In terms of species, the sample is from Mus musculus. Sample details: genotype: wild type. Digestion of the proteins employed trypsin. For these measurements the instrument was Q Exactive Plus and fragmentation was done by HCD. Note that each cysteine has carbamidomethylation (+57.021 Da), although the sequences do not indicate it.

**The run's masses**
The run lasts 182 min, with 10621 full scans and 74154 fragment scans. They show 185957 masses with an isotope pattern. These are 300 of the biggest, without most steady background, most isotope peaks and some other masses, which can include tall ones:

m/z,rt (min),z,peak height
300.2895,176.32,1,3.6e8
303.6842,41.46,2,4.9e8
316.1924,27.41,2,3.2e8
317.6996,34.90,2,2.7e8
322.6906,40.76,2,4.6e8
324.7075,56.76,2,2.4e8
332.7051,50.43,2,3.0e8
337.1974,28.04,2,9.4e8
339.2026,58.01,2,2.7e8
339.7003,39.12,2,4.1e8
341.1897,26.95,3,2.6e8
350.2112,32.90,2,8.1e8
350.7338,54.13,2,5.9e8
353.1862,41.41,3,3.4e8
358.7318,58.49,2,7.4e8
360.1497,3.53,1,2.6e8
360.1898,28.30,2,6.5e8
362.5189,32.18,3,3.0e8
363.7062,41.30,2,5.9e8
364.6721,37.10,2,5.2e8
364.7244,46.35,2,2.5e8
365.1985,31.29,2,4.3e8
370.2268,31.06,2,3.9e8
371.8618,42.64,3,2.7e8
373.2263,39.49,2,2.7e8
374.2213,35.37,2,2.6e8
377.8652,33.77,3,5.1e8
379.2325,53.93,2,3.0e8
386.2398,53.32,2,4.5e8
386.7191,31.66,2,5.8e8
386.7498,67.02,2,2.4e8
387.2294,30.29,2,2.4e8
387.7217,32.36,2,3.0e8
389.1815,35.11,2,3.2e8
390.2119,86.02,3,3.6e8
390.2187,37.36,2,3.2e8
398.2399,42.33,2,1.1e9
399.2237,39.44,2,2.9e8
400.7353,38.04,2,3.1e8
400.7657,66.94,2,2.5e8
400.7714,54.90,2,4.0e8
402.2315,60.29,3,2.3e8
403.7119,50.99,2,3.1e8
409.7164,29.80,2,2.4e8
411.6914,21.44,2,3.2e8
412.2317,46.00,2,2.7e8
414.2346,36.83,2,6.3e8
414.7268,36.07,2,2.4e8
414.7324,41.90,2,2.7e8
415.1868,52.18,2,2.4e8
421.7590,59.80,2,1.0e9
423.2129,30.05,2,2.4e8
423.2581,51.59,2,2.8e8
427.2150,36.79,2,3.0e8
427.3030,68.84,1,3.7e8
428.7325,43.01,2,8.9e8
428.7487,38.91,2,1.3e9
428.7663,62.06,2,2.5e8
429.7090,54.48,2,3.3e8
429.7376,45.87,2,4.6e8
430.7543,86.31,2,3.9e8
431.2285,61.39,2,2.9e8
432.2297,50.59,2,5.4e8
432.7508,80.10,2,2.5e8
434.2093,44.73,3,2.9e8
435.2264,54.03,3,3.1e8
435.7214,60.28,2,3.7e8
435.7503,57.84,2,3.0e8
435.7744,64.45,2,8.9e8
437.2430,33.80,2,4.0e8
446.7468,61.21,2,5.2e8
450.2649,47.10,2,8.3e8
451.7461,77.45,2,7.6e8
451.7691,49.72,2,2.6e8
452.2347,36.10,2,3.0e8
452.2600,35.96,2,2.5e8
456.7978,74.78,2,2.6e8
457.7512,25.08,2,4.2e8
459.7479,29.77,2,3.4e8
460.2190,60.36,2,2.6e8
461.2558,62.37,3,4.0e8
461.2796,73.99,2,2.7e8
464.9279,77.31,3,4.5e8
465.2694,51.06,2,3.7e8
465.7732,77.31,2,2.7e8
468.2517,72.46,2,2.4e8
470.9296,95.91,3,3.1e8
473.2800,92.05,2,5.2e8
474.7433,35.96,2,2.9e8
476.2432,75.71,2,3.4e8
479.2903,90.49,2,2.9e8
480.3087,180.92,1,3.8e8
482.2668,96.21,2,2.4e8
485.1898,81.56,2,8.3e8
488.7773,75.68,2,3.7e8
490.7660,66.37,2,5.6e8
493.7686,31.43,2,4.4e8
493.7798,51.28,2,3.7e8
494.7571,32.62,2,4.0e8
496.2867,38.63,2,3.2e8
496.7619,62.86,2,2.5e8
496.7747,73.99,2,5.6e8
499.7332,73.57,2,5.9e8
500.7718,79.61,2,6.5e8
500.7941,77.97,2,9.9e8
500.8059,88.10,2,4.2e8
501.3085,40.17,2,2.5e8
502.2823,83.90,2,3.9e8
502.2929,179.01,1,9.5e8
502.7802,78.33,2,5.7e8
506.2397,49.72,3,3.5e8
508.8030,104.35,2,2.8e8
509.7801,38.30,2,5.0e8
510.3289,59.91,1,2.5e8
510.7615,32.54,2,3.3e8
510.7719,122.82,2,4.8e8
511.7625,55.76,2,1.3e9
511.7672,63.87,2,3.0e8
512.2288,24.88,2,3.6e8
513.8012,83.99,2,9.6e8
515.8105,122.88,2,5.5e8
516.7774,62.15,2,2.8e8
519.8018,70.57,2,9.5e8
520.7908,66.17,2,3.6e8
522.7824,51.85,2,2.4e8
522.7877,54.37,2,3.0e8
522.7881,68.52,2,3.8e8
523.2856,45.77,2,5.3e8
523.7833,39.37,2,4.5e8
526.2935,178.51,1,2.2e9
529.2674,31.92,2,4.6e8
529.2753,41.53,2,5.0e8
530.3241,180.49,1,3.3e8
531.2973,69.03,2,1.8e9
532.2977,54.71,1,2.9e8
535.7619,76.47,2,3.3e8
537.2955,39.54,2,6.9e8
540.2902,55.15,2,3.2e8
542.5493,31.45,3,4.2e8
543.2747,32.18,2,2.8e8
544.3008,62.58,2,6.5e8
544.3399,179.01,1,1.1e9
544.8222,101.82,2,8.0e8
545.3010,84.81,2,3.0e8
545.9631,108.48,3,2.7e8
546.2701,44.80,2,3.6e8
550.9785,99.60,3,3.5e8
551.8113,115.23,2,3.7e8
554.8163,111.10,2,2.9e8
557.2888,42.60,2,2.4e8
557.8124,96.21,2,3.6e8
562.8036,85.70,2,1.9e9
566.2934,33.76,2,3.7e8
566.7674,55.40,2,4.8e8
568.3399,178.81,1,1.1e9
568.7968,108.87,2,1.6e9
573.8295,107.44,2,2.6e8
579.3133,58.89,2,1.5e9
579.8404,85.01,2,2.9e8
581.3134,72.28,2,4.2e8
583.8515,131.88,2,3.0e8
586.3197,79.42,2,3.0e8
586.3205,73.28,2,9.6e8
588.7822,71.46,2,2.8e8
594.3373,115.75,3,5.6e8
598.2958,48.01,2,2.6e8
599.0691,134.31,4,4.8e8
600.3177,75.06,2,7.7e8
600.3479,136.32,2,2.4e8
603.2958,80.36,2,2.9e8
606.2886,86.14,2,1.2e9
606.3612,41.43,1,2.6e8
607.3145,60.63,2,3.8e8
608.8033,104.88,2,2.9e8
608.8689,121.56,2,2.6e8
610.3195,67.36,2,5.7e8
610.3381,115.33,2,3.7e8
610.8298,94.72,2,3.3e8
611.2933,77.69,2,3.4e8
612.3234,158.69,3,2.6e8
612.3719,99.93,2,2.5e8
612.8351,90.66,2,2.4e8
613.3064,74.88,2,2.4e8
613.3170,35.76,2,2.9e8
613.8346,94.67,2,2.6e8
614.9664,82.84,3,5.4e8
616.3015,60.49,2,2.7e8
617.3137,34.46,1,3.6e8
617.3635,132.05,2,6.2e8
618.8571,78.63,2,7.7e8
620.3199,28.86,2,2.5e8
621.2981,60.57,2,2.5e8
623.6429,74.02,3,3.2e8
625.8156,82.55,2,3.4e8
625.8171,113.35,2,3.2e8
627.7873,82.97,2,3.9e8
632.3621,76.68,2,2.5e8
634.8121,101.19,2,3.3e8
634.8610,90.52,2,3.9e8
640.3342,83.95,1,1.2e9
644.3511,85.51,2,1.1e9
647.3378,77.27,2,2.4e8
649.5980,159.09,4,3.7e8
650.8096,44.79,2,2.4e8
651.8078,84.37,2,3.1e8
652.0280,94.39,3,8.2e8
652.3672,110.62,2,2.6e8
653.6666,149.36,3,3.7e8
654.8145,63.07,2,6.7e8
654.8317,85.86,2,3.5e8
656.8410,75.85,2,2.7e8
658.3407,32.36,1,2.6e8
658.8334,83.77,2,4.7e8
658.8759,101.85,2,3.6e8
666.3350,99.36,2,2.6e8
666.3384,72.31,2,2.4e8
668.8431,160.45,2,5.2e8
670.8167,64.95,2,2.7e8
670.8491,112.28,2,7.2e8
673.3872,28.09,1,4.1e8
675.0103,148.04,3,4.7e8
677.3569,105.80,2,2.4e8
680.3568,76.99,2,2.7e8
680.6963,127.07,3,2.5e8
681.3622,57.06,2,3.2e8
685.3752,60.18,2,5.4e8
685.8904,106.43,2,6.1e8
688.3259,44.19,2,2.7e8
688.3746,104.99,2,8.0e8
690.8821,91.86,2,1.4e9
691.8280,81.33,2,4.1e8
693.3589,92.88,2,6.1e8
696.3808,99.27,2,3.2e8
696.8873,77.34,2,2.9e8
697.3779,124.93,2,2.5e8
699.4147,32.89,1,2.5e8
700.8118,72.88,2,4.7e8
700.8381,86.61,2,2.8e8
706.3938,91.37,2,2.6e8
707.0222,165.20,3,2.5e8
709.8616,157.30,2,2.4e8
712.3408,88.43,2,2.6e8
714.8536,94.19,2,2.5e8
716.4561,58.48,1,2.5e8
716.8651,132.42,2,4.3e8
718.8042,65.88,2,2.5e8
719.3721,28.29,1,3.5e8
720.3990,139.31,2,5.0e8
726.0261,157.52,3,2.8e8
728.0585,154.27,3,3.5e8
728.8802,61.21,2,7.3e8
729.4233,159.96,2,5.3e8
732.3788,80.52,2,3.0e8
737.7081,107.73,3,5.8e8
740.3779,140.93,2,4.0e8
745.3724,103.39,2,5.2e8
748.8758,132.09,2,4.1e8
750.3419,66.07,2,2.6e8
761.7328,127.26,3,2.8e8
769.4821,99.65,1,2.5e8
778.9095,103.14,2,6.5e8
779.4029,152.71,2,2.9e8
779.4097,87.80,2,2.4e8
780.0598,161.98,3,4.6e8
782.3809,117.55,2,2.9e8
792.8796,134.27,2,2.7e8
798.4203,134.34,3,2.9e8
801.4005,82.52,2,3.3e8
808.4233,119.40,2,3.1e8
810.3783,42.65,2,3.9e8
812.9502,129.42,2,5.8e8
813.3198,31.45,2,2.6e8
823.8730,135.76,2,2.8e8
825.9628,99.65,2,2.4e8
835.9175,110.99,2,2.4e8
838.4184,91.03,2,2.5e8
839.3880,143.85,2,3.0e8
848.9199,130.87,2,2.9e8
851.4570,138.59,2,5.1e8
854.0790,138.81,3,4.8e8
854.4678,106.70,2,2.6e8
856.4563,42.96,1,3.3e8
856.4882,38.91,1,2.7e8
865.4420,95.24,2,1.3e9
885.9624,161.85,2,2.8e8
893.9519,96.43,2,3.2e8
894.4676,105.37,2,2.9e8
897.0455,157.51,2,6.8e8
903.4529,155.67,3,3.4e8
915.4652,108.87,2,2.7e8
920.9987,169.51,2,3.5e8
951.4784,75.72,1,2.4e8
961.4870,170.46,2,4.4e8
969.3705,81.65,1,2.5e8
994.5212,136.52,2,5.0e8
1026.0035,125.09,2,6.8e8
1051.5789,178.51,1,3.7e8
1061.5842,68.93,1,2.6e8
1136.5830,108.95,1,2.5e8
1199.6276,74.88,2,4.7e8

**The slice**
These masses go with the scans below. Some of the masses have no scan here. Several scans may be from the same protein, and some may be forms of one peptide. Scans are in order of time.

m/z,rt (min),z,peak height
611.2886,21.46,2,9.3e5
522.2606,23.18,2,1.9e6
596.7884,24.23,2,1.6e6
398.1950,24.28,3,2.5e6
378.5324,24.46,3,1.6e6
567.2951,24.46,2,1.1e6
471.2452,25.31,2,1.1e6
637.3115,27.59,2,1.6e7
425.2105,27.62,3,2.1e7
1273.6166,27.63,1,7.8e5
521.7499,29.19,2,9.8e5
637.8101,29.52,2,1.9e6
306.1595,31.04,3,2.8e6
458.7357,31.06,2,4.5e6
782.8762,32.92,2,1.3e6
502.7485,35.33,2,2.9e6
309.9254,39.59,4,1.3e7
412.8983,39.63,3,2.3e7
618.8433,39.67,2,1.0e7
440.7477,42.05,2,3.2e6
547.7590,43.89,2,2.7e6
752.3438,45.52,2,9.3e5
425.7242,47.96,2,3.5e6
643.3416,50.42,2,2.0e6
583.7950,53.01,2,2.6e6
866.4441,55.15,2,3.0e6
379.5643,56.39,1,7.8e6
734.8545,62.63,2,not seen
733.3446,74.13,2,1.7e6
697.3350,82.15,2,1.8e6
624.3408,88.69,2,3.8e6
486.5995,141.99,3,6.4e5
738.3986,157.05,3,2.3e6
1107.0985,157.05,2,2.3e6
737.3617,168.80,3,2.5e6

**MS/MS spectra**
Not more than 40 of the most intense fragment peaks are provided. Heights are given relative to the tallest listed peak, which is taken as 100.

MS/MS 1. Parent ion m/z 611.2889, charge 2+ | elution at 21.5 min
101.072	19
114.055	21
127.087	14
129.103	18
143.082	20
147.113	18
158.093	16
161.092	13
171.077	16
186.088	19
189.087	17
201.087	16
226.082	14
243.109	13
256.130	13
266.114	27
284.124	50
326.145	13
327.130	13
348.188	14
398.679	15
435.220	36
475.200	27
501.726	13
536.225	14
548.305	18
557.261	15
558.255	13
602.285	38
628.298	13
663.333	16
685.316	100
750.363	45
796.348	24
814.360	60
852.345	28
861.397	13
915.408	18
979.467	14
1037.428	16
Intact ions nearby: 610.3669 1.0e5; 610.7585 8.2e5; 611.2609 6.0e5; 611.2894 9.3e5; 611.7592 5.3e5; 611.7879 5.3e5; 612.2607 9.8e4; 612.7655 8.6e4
First choice: QNTQSDISGSGK
Confidence: high
Also possible: n/a
Matched peaks: 147.113 = y1, 348.188 = y4, 435.220 = y5, 548.305 = y6, 663.333 = y7, 750.363 = y8, 979.467 = y10, 243.109 = b2, 129.103 = y1-H2O, 861.397 = y9-NH3, 226.082 = b2-NH3, 326.145 = b3-H2O, 327.130 = b3-NH3, 101.072 = a1, 602.285 = p-H2O²⁺

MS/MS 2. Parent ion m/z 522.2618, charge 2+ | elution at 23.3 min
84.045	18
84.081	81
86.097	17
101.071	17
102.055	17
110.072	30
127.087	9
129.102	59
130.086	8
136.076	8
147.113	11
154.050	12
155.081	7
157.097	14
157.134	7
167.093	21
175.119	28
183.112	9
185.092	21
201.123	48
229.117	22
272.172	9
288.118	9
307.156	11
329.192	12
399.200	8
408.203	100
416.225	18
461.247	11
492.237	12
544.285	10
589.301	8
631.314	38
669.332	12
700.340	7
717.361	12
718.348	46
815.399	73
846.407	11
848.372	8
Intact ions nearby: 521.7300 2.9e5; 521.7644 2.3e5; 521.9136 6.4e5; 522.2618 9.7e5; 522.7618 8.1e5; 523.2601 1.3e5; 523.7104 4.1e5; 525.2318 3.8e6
First choice: VEPSSQSPGR
Confidence: high
Also possible: n/a
Matched peaks: 175.119 = y1, 329.192 = y3, 416.225 = y4, 544.285 = y5, 631.314 = y6, 718.348 = y7, 815.399 = y8, 408.203 = y8²⁺, 229.117 = b2, 399.200 = y4-NH3, 307.156 = y6-H2O²⁺, 700.340 = y7-H2O, 201.123 = a2, 127.087 = internal-PG-CO, 155.081 = internal-PG, 157.097 = internal-PS-CO, 185.092 = internal-PS, 84.045 = imm. E-H2O, 101.071 = imm. Q, 102.055 = imm. E

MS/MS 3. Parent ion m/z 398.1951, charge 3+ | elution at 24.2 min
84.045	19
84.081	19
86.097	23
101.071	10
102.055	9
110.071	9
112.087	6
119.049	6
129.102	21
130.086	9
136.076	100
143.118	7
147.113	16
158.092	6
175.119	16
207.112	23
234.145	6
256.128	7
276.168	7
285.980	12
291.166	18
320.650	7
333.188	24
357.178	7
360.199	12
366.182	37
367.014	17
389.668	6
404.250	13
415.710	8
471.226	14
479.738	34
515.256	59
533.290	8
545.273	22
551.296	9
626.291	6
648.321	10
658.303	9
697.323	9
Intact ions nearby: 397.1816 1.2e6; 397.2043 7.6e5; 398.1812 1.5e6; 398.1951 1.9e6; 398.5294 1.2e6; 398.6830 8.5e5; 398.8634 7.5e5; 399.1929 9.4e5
First choice: YAQERPDTGR
Confidence: high
Also possible: n/a
Matched peaks: 175.119 = y1, 333.188 = y3, 545.273 = y5, 415.710 = y7²⁺, 479.738 = y8²⁺, 515.256 = y9²⁺, 158.092 = y1-NH3, 471.226 = y8-NH3²⁺, 207.112 = a2, 84.045 = imm. E-H2O, 101.071 = imm. Q, 102.055 = imm. E, 112.087 = imm. R-NH3, 136.076 = imm. Y
Apparently also in the isolation window: M[Oxidation]DELGSK (2+), giving 147.113 = y1, 234.145 = y2, 291.166 = y3, 404.250 = y4, 533.290 = y5, 648.321 = y6

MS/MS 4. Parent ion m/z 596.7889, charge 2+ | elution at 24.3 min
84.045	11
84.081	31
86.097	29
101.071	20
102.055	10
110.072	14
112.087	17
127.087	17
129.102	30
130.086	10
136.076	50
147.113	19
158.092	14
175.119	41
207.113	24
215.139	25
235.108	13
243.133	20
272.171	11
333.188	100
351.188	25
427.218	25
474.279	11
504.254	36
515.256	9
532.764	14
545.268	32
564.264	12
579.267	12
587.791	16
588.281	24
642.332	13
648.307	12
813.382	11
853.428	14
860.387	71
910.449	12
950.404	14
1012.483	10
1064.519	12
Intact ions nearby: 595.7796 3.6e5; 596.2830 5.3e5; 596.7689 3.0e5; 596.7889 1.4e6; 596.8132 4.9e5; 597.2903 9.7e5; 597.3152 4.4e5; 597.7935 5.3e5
Same neutral mass as scan 3, in a different charge state and at about the same time. The peaks in common include that scan's y1, y3, y5 and y9²⁺.
First choice: YAQERPDTGR
Confidence: high
Also possible: n/a
Matched peaks: 175.119 = y1, 333.188 = y3, 545.268 = y5, 351.188 = y6²⁺, 515.256 = y9²⁺, 235.108 = b2, 648.307 = b5, 860.387 = b7, 158.092 = y1-NH3, 813.382 = y7-NH3, 1012.483 = y9-NH3, 207.113 = a2, 588.281 = p-NH3²⁺, 84.045 = imm. E-H2O, 101.071 = imm. Q, 102.055 = imm. E, 112.087 = imm. R-NH3, 136.076 = imm. Y
Apparently also in the isolation window: KGPGPGGPGGAGGAR (2+), giving 642.332 = y8, 853.428 = y11, 910.449 = y12, 1064.519 = y14

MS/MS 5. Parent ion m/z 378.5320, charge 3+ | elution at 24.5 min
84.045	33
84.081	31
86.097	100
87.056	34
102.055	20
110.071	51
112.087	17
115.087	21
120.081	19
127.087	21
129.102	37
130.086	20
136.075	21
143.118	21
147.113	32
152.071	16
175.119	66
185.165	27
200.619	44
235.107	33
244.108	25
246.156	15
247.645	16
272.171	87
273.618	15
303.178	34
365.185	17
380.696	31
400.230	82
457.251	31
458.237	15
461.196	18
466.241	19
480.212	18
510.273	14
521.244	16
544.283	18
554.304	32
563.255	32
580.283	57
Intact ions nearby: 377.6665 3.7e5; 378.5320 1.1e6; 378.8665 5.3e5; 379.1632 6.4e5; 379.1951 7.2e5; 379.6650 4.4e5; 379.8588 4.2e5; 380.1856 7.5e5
First choice: NPRPDPGPAGR
Confidence: high
Also possible: n/a
Matched peaks: 175.119 = y1, 303.178 = y3, 400.230 = y4, 200.619 = y4²⁺, 457.251 = y5, 554.304 = y6, 510.273 = y10²⁺, 580.283 = b5, 563.255 = b5-NH3, 87.056 = a1, 466.241 = internal-PRPD, 112.087 = imm. R-NH3

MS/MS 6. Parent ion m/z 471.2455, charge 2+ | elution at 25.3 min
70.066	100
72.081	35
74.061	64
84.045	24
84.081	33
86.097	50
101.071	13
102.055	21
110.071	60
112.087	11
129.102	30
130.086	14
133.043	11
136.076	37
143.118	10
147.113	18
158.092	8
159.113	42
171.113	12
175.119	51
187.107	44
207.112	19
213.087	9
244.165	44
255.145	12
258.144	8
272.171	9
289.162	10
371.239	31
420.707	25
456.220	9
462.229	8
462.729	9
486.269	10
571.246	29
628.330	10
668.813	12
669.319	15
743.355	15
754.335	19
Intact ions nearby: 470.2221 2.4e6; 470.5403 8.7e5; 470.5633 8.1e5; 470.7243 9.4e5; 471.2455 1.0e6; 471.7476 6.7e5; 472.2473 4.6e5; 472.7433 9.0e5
First choice: RSPDDVPR
Confidence: high
Also possible: n/a
Matched peaks: 175.119 = y1, 272.171 = y2, 371.239 = y3, 486.269 = y4, 456.220 = b4, 571.246 = b5, 158.092 = y1-NH3, 255.145 = y2-NH3, 462.729 = p-NH3²⁺, 70.066 = imm. P, 72.081 = imm. V, 112.087 = imm. R-NH3

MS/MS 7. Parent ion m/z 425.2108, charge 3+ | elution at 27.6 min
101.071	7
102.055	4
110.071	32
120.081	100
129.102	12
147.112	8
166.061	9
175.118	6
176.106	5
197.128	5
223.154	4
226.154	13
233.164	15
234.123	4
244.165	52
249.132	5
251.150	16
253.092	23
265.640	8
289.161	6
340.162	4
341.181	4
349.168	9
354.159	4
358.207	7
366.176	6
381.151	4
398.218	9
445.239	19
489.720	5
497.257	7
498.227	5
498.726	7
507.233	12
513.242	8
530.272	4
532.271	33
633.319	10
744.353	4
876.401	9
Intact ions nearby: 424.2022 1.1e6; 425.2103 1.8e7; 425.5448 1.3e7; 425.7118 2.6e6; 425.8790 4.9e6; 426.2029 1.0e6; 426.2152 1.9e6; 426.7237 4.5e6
First choice: FIHDQTSSNPK
Confidence: high
Also possible: n/a
Matched peaks: 147.112 = y1, 244.165 = y2, 358.207 = y3, 445.239 = y4, 532.271 = y5, 633.319 = y6, 876.401 = y8, 507.233 = y9²⁺, 398.218 = b3, 513.242 = b4, 129.102 = y1-H2O, 226.154 = y2-H2O, 341.181 = y3-NH3, 744.353 = y7-NH3, 498.227 = y9-H2O²⁺, 498.726 = y9-NH3²⁺, 233.164 = a2, 223.154 = internal-IH-CO, 251.150 = internal-IH, 253.092 = internal-HD, 366.176 = internal-IHD, 381.151 = internal-HDQ, 101.071 = imm. Q, 110.071 = imm. H, 120.081 = imm. F

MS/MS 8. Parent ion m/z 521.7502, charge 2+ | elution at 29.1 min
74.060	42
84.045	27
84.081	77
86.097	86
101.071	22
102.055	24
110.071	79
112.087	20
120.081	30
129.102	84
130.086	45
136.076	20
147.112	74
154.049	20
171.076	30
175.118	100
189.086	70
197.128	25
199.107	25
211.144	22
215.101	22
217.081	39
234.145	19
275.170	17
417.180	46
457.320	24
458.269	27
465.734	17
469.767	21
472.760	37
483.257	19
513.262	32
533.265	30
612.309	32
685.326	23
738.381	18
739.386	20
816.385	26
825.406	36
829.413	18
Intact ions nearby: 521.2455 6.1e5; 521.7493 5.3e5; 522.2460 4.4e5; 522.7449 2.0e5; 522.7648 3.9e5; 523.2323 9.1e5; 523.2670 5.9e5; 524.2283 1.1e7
First choice: SESTSFQGAK isolated at M+1
Confidence: medium
Also possible: n/a
Matched peaks: 147.112 = y1, 275.170 = y3, 738.381 = y7, 825.406 = y8, 217.081 = b2, 129.102 = y1-H2O, 130.086 = y1-NH3, 533.265 = y5-NH3, 189.086 = a2, 74.060 = imm. T, 84.045 = imm. E-H2O, 84.081 = imm. K-NH3, 101.071 = imm. Q, 102.055 = imm. E, 120.081 = imm. F, 739.386 = y7 13C

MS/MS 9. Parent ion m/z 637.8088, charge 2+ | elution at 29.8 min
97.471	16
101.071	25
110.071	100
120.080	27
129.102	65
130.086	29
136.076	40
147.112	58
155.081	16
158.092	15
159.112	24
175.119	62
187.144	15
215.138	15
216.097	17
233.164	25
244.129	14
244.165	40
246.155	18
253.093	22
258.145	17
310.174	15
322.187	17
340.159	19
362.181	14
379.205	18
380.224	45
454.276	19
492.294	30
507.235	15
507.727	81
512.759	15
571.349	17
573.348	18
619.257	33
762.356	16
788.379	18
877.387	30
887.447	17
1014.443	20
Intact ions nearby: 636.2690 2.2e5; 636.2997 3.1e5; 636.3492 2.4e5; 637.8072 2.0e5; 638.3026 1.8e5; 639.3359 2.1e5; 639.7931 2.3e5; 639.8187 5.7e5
Relative to scan 7, this peptide measures about 0.99 Da heavier. The peaks in common include scan 7's y1 and y2. Shifted by that mass, divided by the ion's charge: that scan's y8 to 877.387, y9²⁺ to 507.727.
First choice: FIHDQ[Deamidated]TSSNPK
Confidence: medium
Also possible: FIHDQTSSN[Deamidated]PK (very low)
Matched peaks for the leading candidate: 147.112 = y1, 244.165 = y2, 762.356 = y7, 877.387 = y8, 1014.443 = y9, 507.727 = y9²⁺, 129.102 = y1-H2O, 130.086 = y1-NH3, 233.164 = a2, 110.071 = imm. H, 120.080 = imm. F

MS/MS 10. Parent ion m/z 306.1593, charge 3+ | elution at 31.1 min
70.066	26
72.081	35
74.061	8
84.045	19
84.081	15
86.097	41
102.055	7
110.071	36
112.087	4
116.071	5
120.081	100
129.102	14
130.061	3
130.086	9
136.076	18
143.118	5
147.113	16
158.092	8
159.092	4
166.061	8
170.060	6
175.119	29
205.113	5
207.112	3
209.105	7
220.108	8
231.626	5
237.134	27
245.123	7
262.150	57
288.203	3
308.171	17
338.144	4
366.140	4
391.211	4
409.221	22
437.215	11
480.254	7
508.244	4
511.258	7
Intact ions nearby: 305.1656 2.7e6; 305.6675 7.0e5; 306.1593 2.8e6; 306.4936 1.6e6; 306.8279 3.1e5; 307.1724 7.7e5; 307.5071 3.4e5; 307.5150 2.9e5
First choice: VHAEAFSR
Confidence: high
Also possible: n/a
Matched peaks: 175.119 = y1, 262.150 = y2, 409.221 = y3, 205.113 = y3²⁺, 480.254 = y4, 237.134 = b2, 308.171 = b3, 437.215 = b4, 158.092 = y1-NH3, 245.123 = y2-NH3, 391.211 = y3-H2O, 231.626 = y4-H2O²⁺, 209.105 = internal-HA, 338.144 = internal-HAE, 72.081 = imm. V, 84.045 = imm. E-H2O, 102.055 = imm. E, 110.071 = imm. H, 112.087 = imm. R-NH3, 120.081 = imm. F

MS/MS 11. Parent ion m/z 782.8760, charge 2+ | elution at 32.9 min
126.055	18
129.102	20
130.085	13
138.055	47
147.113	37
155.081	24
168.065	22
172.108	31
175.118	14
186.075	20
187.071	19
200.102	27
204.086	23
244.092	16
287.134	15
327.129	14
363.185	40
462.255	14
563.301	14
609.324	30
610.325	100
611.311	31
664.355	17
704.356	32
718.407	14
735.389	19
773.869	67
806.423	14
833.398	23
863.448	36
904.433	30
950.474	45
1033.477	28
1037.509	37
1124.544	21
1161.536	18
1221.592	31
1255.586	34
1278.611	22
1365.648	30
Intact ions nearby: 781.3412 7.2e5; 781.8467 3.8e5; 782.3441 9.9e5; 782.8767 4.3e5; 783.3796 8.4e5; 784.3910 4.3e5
First choice: QASGPSSSGAATTVSEK
Confidence: high
Also possible: n/a
Matched peaks: 147.113 = y1, 363.185 = y3, 462.255 = y4, 563.301 = y5, 664.355 = y6, 735.389 = y7, 806.423 = y8, 863.448 = y9, 950.474 = y10, 1037.509 = y11, 1124.544 = y12, 1221.592 = y13, 1278.611 = y14, 1365.648 = y15, 200.102 = b2, 287.134 = b3, 129.102 = y1-H2O, 130.085 = y1-NH3, 327.129 = b4-NH3, 172.108 = a2, 773.869 = p-H2O²⁺, 155.081 = internal-GP

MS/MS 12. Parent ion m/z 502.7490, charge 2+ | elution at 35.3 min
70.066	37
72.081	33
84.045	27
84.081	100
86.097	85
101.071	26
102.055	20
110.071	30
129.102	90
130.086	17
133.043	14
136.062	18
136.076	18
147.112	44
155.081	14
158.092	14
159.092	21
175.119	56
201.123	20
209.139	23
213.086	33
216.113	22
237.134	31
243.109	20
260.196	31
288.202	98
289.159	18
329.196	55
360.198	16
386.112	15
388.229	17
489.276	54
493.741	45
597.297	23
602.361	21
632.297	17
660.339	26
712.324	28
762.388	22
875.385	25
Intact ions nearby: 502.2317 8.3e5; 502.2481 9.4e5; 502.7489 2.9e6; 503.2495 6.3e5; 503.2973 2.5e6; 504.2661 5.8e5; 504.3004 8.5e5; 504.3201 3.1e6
First choice: QNCLTVNR
Confidence: high
Also possible: n/a
Matched peaks: 175.119 = y1, 289.159 = y2, 388.229 = y3, 489.276 = y4, 602.361 = y5, 762.388 = y6, 243.109 = b2, 158.092 = y1-NH3, 386.112 = b3-NH3, 101.071 = a1, 493.741 = p-H2O²⁺, 72.081 = imm. V, 84.045 = imm. Q-NH3, 86.097 = imm. L/I, 133.043 = imm. C(cam)

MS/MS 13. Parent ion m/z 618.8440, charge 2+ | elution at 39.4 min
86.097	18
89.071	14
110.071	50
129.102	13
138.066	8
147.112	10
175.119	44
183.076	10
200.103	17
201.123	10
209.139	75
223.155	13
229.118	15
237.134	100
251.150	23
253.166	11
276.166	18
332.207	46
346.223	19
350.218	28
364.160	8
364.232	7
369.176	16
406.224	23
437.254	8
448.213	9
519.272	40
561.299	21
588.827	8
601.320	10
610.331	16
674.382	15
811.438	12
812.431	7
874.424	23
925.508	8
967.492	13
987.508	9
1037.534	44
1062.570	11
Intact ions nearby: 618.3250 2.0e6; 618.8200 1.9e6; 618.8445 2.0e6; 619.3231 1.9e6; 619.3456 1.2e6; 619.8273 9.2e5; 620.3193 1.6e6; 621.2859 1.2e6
First choice: LRAEVENLHR
Confidence: fairly high
Also possible: n/a
Matched peaks: 175.119 = y1, 967.492 = y8, 812.431 = b7, 925.508 = b8, 1062.570 = b9, 253.166 = b2-NH3, 276.166 = b5-H2O²⁺, 610.331 = p-NH3²⁺, 86.097 = imm. L/I, 110.071 = imm. H

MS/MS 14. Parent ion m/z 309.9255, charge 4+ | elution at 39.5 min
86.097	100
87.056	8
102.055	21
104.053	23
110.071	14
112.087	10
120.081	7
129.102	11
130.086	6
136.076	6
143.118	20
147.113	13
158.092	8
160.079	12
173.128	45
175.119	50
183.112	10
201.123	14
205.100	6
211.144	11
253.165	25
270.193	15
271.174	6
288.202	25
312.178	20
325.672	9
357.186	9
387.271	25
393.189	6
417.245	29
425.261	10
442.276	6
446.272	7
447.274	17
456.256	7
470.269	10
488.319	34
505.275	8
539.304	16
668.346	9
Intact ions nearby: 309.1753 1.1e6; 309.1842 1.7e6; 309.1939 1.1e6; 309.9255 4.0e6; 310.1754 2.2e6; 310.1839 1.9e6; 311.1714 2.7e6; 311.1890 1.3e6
First choice: LRAEVENLHR
Confidence: high
Also possible: n/a
Matched peaks: 175.119 = y1, 312.178 = y2, 425.261 = y3, 539.304 = y4, 668.346 = y5, 270.193 = b2, 470.269 = b4, 158.092 = y1-NH3, 325.672 = y5-H2O²⁺, 253.165 = b2-NH3, 442.276 = a4, 357.186 = internal-RAE, 456.256 = internal-RAEV, 86.097 = imm. L/I, 87.056 = imm. N, 102.055 = imm. E, 110.071 = imm. H, 112.087 = imm. R-NH3

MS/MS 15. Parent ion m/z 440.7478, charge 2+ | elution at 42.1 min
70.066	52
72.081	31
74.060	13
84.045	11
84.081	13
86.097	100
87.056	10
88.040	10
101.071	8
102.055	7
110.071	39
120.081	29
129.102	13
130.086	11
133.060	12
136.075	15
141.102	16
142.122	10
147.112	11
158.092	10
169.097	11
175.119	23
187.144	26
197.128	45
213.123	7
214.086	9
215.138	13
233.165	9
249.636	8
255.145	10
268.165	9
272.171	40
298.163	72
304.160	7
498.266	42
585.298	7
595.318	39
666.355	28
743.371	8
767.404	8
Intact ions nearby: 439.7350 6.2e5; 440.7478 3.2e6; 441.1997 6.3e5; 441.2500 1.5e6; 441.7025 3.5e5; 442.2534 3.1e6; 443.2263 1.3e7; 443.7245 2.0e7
First choice: LTAPPEPR
Confidence: high
Also possible: n/a
Matched peaks: 175.119 = y1, 272.171 = y2, 498.266 = y4, 249.636 = y4²⁺, 595.318 = y5, 298.163 = y5²⁺, 666.355 = y6, 767.404 = y7, 215.138 = b2, 158.092 = y1-NH3, 255.145 = y2-NH3, 197.128 = b2-H2O, 268.165 = b3-H2O, 187.144 = a2, 141.102 = internal-AP-CO, 169.097 = internal-AP, 70.066 = imm. P, 74.060 = imm. T, 84.045 = imm. E-H2O, 86.097 = imm. L/I, 102.055 = imm. E

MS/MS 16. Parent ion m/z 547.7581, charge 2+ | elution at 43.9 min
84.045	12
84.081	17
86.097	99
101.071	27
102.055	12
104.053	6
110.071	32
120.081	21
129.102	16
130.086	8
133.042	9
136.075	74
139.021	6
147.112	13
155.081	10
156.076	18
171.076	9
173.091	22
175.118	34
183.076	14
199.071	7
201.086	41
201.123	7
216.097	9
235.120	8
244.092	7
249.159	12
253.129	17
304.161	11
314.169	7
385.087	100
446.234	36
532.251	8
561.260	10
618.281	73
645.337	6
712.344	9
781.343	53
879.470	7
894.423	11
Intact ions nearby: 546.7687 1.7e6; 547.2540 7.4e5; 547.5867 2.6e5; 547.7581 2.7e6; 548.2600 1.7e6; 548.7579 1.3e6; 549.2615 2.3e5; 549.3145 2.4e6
First choice: EALYGDAAER
Confidence: high
Also possible: n/a
Matched peaks: 175.118 = y1, 304.161 = y2, 446.234 = y4, 561.260 = y5, 618.281 = y6, 781.343 = y7, 894.423 = y8, 201.086 = b2, 314.169 = b3, 183.076 = b2-H2O, 102.055 = a1, 173.091 = a2, 244.092 = internal-GDA, 84.045 = imm. E-H2O, 86.097 = imm. L/I, 136.075 = imm. Y

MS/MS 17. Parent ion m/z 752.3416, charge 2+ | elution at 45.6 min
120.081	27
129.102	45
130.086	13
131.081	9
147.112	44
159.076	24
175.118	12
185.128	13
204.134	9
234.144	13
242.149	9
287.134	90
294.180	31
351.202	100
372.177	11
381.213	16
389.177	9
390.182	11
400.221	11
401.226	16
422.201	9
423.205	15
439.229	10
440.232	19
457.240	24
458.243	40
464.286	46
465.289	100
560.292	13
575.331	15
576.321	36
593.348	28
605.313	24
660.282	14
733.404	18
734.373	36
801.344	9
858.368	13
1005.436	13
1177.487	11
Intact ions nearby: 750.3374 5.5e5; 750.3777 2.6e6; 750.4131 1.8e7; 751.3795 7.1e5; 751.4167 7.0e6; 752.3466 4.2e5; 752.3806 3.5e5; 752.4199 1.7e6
First choice: LAAAGDFGHDEASSR
Confidence: fairly high
Also possible: n/a
Matched peaks: 175.118 = y1, 801.344 = y7, 858.368 = y8, 1005.436 = y9, 1177.487 = y11, 660.282 = y13²⁺, 185.128 = b2, 120.081 = imm. F

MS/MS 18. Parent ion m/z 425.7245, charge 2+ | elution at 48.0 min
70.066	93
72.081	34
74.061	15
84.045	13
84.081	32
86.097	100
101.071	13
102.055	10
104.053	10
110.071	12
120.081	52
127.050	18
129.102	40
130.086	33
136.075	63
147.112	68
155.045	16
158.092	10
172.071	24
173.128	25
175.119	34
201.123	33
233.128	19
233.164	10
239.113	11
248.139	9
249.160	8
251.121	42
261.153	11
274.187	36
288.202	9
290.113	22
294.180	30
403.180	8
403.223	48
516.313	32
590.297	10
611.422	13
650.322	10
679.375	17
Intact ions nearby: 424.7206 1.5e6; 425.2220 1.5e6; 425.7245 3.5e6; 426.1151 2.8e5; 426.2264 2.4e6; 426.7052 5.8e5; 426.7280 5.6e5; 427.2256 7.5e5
First choice: GNYIEVR
Confidence: high
Also possible: n/a
Matched peaks: 175.119 = y1, 274.187 = y2, 516.313 = y4, 679.375 = y5, 172.071 = b2, 158.092 = y1-NH3, 155.045 = b2-NH3, 72.081 = imm. V, 84.045 = imm. E-H2O, 86.097 = imm. L/I, 102.055 = imm. E, 136.075 = imm. Y

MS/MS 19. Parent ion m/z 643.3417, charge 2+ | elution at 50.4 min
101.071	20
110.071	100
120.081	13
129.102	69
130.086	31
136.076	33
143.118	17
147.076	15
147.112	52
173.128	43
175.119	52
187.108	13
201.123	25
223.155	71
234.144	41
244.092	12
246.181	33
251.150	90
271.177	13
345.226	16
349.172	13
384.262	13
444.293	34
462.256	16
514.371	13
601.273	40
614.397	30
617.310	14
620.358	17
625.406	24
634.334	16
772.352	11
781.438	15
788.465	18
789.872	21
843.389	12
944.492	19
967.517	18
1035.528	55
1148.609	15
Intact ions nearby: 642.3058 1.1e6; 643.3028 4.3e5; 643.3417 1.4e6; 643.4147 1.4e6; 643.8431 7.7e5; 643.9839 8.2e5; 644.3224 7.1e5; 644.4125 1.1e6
First choice: HLTSAQSVLDSK
Confidence: high
Also possible: n/a
Matched peaks: 147.112 = y1, 234.144 = y2, 349.172 = y3, 462.256 = y4, 1035.528 = y10, 1148.609 = y11, 251.150 = b2, 129.102 = y1-H2O, 130.086 = y1-NH3, 223.155 = a2, 634.334 = p-H2O²⁺, 187.108 = internal-SV, 101.071 = imm. Q, 110.071 = imm. H

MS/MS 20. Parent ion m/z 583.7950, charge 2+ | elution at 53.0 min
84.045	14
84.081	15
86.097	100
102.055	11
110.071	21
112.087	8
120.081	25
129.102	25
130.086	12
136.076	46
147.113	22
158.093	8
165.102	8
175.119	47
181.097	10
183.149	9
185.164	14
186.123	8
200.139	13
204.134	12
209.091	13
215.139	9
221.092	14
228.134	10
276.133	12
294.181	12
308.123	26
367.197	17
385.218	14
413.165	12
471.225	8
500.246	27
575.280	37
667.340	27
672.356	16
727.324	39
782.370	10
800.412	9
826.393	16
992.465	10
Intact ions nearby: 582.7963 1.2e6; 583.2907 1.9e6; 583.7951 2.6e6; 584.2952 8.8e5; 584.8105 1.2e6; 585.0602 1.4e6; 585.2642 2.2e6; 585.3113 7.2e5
First choice: RLDDYSLER
Confidence: fairly high
Also possible: n/a
Matched peaks: 175.119 = y1, 667.340 = y5, 782.370 = y6, 385.218 = b3, 500.246 = b4, 992.465 = b8, 158.093 = y1-NH3, 575.280 = p-NH3²⁺, 84.045 = imm. E-H2O, 86.097 = imm. L/I, 102.055 = imm. E, 112.087 = imm. R-NH3, 136.076 = imm. Y

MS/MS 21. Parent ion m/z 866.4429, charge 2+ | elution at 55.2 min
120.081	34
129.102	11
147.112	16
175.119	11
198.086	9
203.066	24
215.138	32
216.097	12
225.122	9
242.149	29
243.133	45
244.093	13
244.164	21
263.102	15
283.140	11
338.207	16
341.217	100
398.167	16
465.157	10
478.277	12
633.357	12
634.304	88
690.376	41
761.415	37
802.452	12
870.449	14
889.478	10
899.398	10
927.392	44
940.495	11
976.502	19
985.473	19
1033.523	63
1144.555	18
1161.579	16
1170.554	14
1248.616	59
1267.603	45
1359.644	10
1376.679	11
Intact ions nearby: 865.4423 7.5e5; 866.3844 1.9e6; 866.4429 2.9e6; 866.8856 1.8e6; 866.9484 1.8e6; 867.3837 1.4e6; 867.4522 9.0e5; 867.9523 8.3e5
First choice: ELLQSQGSQAGGSQTLK
Confidence: high
Also possible: n/a
Matched peaks: 147.112 = y1, 633.357 = y6, 690.376 = y7, 761.415 = y8, 889.478 = y9, 976.502 = y10, 1033.523 = y11, 1161.579 = y12, 1248.616 = y13, 1376.679 = y14, 243.133 = b2, 129.102 = y1-H2O, 1144.555 = y12-NH3, 1359.644 = y14-NH3, 225.122 = b2-H2O, 338.207 = b3-H2O, 215.138 = a2, 198.086 = internal-QS-H2O, 216.097 = internal-QS, 242.149 = internal-LQ

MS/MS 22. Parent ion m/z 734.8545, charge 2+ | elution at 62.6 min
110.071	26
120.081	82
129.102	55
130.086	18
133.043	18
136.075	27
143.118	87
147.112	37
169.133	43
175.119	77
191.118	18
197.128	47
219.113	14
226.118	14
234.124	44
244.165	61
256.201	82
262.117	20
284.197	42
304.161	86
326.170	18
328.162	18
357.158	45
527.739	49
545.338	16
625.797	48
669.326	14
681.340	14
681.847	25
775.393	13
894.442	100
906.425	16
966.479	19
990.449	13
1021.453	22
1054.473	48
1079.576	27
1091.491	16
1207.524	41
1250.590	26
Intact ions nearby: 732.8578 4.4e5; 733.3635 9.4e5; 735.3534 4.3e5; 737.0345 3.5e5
First choice: FAPVCPQHLDER
Confidence: high
Also possible: n/a
Matched peaks: 175.119 = y1, 304.161 = y2, 669.326 = y5, 894.442 = y7, 1054.473 = y8, 527.739 = y8²⁺, 1250.590 = y10, 625.797 = y10²⁺, 219.113 = b2, 191.118 = a2, 357.158 = internal-PVC, 110.071 = imm. H, 120.081 = imm. F, 133.043 = imm. C(cam)

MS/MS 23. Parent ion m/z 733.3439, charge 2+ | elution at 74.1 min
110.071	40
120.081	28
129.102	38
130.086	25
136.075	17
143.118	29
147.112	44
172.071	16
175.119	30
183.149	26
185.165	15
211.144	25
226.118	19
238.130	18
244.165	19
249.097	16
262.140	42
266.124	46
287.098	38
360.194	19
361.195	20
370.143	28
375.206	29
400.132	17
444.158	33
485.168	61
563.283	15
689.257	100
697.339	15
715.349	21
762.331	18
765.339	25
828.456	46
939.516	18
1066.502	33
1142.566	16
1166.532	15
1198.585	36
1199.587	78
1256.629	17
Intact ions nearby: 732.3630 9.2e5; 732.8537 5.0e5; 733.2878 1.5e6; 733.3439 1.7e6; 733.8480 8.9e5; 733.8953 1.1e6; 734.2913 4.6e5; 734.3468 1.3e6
First choice: GNDLSTISDTSPMK
Confidence: high
Also possible: n/a
Matched peaks: 147.112 = y1, 375.206 = y3, 563.283 = y5, 765.339 = y7, 1066.502 = y10, 172.071 = b2, 287.098 = b3, 129.102 = y1-H2O, 130.086 = y1-NH3

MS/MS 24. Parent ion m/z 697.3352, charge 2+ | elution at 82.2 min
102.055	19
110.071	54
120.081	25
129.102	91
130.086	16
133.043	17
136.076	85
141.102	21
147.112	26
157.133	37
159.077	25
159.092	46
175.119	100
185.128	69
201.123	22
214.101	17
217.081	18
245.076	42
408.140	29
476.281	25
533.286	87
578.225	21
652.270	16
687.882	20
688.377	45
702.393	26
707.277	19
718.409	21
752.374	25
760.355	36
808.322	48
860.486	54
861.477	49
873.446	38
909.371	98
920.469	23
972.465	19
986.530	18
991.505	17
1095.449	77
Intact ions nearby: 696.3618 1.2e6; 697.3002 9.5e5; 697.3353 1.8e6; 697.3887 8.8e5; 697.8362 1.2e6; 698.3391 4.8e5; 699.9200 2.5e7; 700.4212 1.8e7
First choice: DEYLLEEAQQR
Confidence: fairly high
Also possible: n/a
Matched peaks: 175.119 = y1, 760.355 = y6, 873.446 = y7, 986.530 = y8, 245.076 = b2, 408.140 = b3, 217.081 = a2, 102.055 = imm. E, 136.076 = imm. Y
Apparently also in the isolation window: IAIWTTECENR (2+), giving 185.128 = b2, 707.277 = y5, 808.322 = y6, 909.371 = y7, 1095.449 = y8

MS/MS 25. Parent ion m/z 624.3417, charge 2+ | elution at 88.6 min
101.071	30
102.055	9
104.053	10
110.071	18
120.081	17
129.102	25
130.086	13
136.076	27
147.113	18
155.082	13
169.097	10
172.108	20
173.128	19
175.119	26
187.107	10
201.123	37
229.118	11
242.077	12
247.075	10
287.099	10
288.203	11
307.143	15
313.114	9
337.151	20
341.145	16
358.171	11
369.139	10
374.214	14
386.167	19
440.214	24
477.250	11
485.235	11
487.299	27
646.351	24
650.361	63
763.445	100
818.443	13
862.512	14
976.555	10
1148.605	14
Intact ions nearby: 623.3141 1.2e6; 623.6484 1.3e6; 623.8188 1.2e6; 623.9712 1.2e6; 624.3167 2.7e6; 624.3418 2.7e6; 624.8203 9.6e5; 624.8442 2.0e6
First choice: VGDNVLYLAQR
Confidence: high
Also possible: n/a
Matched peaks: 175.119 = y1, 374.214 = y3, 487.299 = y4, 650.361 = y5, 763.445 = y6, 862.512 = y7, 976.555 = y8, 1148.605 = y10, 386.167 = b4, 485.235 = b5, 369.139 = b4-NH3, 129.102 = a2, 358.171 = a4, 287.099 = internal-GDN, 101.071 = imm. Q, 136.076 = imm. Y

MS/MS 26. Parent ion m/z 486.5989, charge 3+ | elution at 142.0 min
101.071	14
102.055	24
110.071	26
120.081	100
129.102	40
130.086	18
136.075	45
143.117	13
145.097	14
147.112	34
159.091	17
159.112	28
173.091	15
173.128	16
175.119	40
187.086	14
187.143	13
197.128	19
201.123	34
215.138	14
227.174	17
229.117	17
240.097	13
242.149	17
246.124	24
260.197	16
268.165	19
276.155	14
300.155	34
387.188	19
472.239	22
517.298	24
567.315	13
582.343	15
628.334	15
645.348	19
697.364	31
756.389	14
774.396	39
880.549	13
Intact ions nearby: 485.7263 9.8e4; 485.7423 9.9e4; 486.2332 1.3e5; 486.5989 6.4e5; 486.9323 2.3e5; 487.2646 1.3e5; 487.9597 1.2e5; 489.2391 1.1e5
First choice: ATLADIVEQLQEK
Confidence: high
Also possible: n/a
Matched peaks: 147.112 = y1, 276.155 = y2, 517.298 = y4, 645.348 = y5, 774.396 = y6, 173.091 = b2, 472.239 = b5, 129.102 = y1-H2O, 130.086 = y1-NH3, 387.188 = y3-NH3, 628.334 = y5-NH3, 756.389 = y6-H2O, 268.165 = b3-H2O, 567.315 = b6-H2O, 145.097 = a2, 300.155 = internal-LAD, 101.071 = imm. Q, 102.055 = imm. E

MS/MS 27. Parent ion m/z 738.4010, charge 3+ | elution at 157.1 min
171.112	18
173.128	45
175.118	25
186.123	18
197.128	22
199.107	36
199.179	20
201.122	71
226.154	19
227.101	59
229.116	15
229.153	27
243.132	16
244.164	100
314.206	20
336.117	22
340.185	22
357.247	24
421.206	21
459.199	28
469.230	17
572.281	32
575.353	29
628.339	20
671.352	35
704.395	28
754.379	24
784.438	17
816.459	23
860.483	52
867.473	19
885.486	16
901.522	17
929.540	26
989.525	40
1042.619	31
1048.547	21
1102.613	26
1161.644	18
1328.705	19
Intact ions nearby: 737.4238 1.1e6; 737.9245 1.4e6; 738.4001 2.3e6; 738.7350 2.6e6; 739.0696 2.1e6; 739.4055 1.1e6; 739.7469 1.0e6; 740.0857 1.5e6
First choice: LGCQIVLTPELEGVEFALPK
Confidence: high
Also possible: n/a
Matched peaks: 244.164 = y2, 357.247 = y3, 575.353 = y5, 704.395 = y6, 860.483 = y8, 989.525 = y9, 1102.613 = y10, 1328.705 = y12, 171.112 = b2, 459.199 = b4, 572.281 = b5, 671.352 = b6, 784.438 = b7, 885.486 = b8, 226.154 = y2-H2O, 867.473 = b8-H2O, 199.107 = internal-TP, 201.122 = internal-VE-CO, 227.101 = internal-PE, 229.116 = internal-VE, 243.132 = internal-EL, 314.206 = internal-VLT, 340.185 = internal-PEL, 469.230 = internal-PELE

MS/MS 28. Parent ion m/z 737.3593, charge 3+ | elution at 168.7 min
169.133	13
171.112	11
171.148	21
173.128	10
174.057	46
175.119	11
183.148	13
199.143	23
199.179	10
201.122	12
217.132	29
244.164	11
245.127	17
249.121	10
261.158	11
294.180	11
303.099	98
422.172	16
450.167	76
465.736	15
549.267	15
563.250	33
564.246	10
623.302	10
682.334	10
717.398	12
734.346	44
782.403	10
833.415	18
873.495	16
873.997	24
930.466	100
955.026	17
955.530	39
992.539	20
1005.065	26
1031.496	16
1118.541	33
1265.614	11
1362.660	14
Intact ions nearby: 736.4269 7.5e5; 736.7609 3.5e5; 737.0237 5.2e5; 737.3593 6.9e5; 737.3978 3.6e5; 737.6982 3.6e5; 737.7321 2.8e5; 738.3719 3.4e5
First choice: [Carbamyl]-MEFLLGNPFSTPVGQCLEK
Confidence: very low
Also possible: n/a
Matched peaks: 549.267 = y4, 833.415 = y7, 930.466 = y8, 465.736 = y8²⁺, 1118.541 = y10, 1265.614 = y11, 1362.660 = y12, 564.246 = b4, 734.346 = b6

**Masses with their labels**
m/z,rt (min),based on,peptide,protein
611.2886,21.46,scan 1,QNTQSDISGSGK,Sipa1l1
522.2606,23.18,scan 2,VEPSSQSPGR,Erc1
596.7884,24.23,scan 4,YAQERPDTGR,Cacna1a
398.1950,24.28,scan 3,YAQERPDTGR,Cacna1a
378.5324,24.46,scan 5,NPRPDPGPAGR,Nlgn4l
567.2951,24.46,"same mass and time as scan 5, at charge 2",NPRPDPGPAGR,Nlgn4l
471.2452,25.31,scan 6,RSPDDVPR,Nlgn4l
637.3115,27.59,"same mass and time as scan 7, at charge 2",FIHDQTSSNPK,Slc25a1
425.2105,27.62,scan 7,FIHDQTSSNPK,Slc25a1
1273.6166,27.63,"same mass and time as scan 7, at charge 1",FIHDQTSSNPK,Slc25a1
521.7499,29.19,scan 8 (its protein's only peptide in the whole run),SESTSFQGAK isolated at M+1 (uncertain),"Elfn1, if the peptide is right (rests on one peptide)"
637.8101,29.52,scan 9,FIHDQ[Deamidated]TSSNPK (site uncertain),Slc25a1
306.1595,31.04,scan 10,VHAEAFSR,Atad1
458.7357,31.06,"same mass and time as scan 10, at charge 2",VHAEAFSR,Atad1
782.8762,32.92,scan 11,QASGPSSSGAATTVSEK,Clip2
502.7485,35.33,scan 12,QNCLTVNR,Cacna1a
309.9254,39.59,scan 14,LRAEVENLHR,Mog
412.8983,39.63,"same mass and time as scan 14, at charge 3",LRAEVENLHR,Mog
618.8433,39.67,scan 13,LRAEVENLHR,Mog
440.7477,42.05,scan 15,LTAPPEPR,Sptbn4
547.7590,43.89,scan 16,EALYGDAAER,Cacna1a
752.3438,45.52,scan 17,LAAAGDFGHDEASSR,Sptbn4
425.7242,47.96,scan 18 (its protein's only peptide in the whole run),GNYIEVR,Elfn1 (or a close relative) (rests on one peptide)
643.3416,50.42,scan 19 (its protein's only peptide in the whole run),HLTSAQSVLDSK,Ebp (rests on one peptide)
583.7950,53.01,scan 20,RLDDYSLER,Cacna1a
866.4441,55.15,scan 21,ELLQSQGSQAGGSQTLK,Septin6
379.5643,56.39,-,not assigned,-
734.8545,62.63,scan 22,FAPVCPQHLDER,Nlgn4l
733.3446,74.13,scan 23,GNDLSTISDTSPMK,Cacna1a
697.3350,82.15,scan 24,DEYLLEEAQQR,Shroom2
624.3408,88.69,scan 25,VGDNVLYLAQR,Fdx2
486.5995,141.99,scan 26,ATLADIVEQLQEK,Sptbn4
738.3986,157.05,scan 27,LGCQIVLTPELEGVEFALPK,Fdx2
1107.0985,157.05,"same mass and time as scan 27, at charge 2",LGCQIVLTPELEGVEFALPK,Fdx2
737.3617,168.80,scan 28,[Carbamyl]-MEFLLGNPFSTPVGQCLEK (only a guess),"Tom1l2, if the peptide is right"

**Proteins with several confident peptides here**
- Scans 3, 4, 12, 16, 20 and 23: 5 peptides of Voltage-dependent P/Q-type calcium channel subunit alpha-1A (Cacna1a, P97445). These scans cover residues 71-78, 794-803, 2061-2074, 2086-2094 and 2180-2189 of its 2368 residues.
- Scans 5, 6 and 22: 3 peptides of Neuroligin 4-like (Nlgn4l, B0F2B4). These scans cover residues 89-100, 814-824 and 879-886 of its 945 residues.
- Scans 15, 17 and 26: 3 peptides of Spectrin beta chain (Sptbn4, E9PX29). These scans cover residues 791-805, 1856-1863 and 2317-2329 of its 2561 residues.
- Scans 25 and 27: 2 peptides of Ferredoxin-2, mitochondrial (Fdx2, Q9CPW2). These scans cover residues 77-87 and 140-159 of its 174 residues.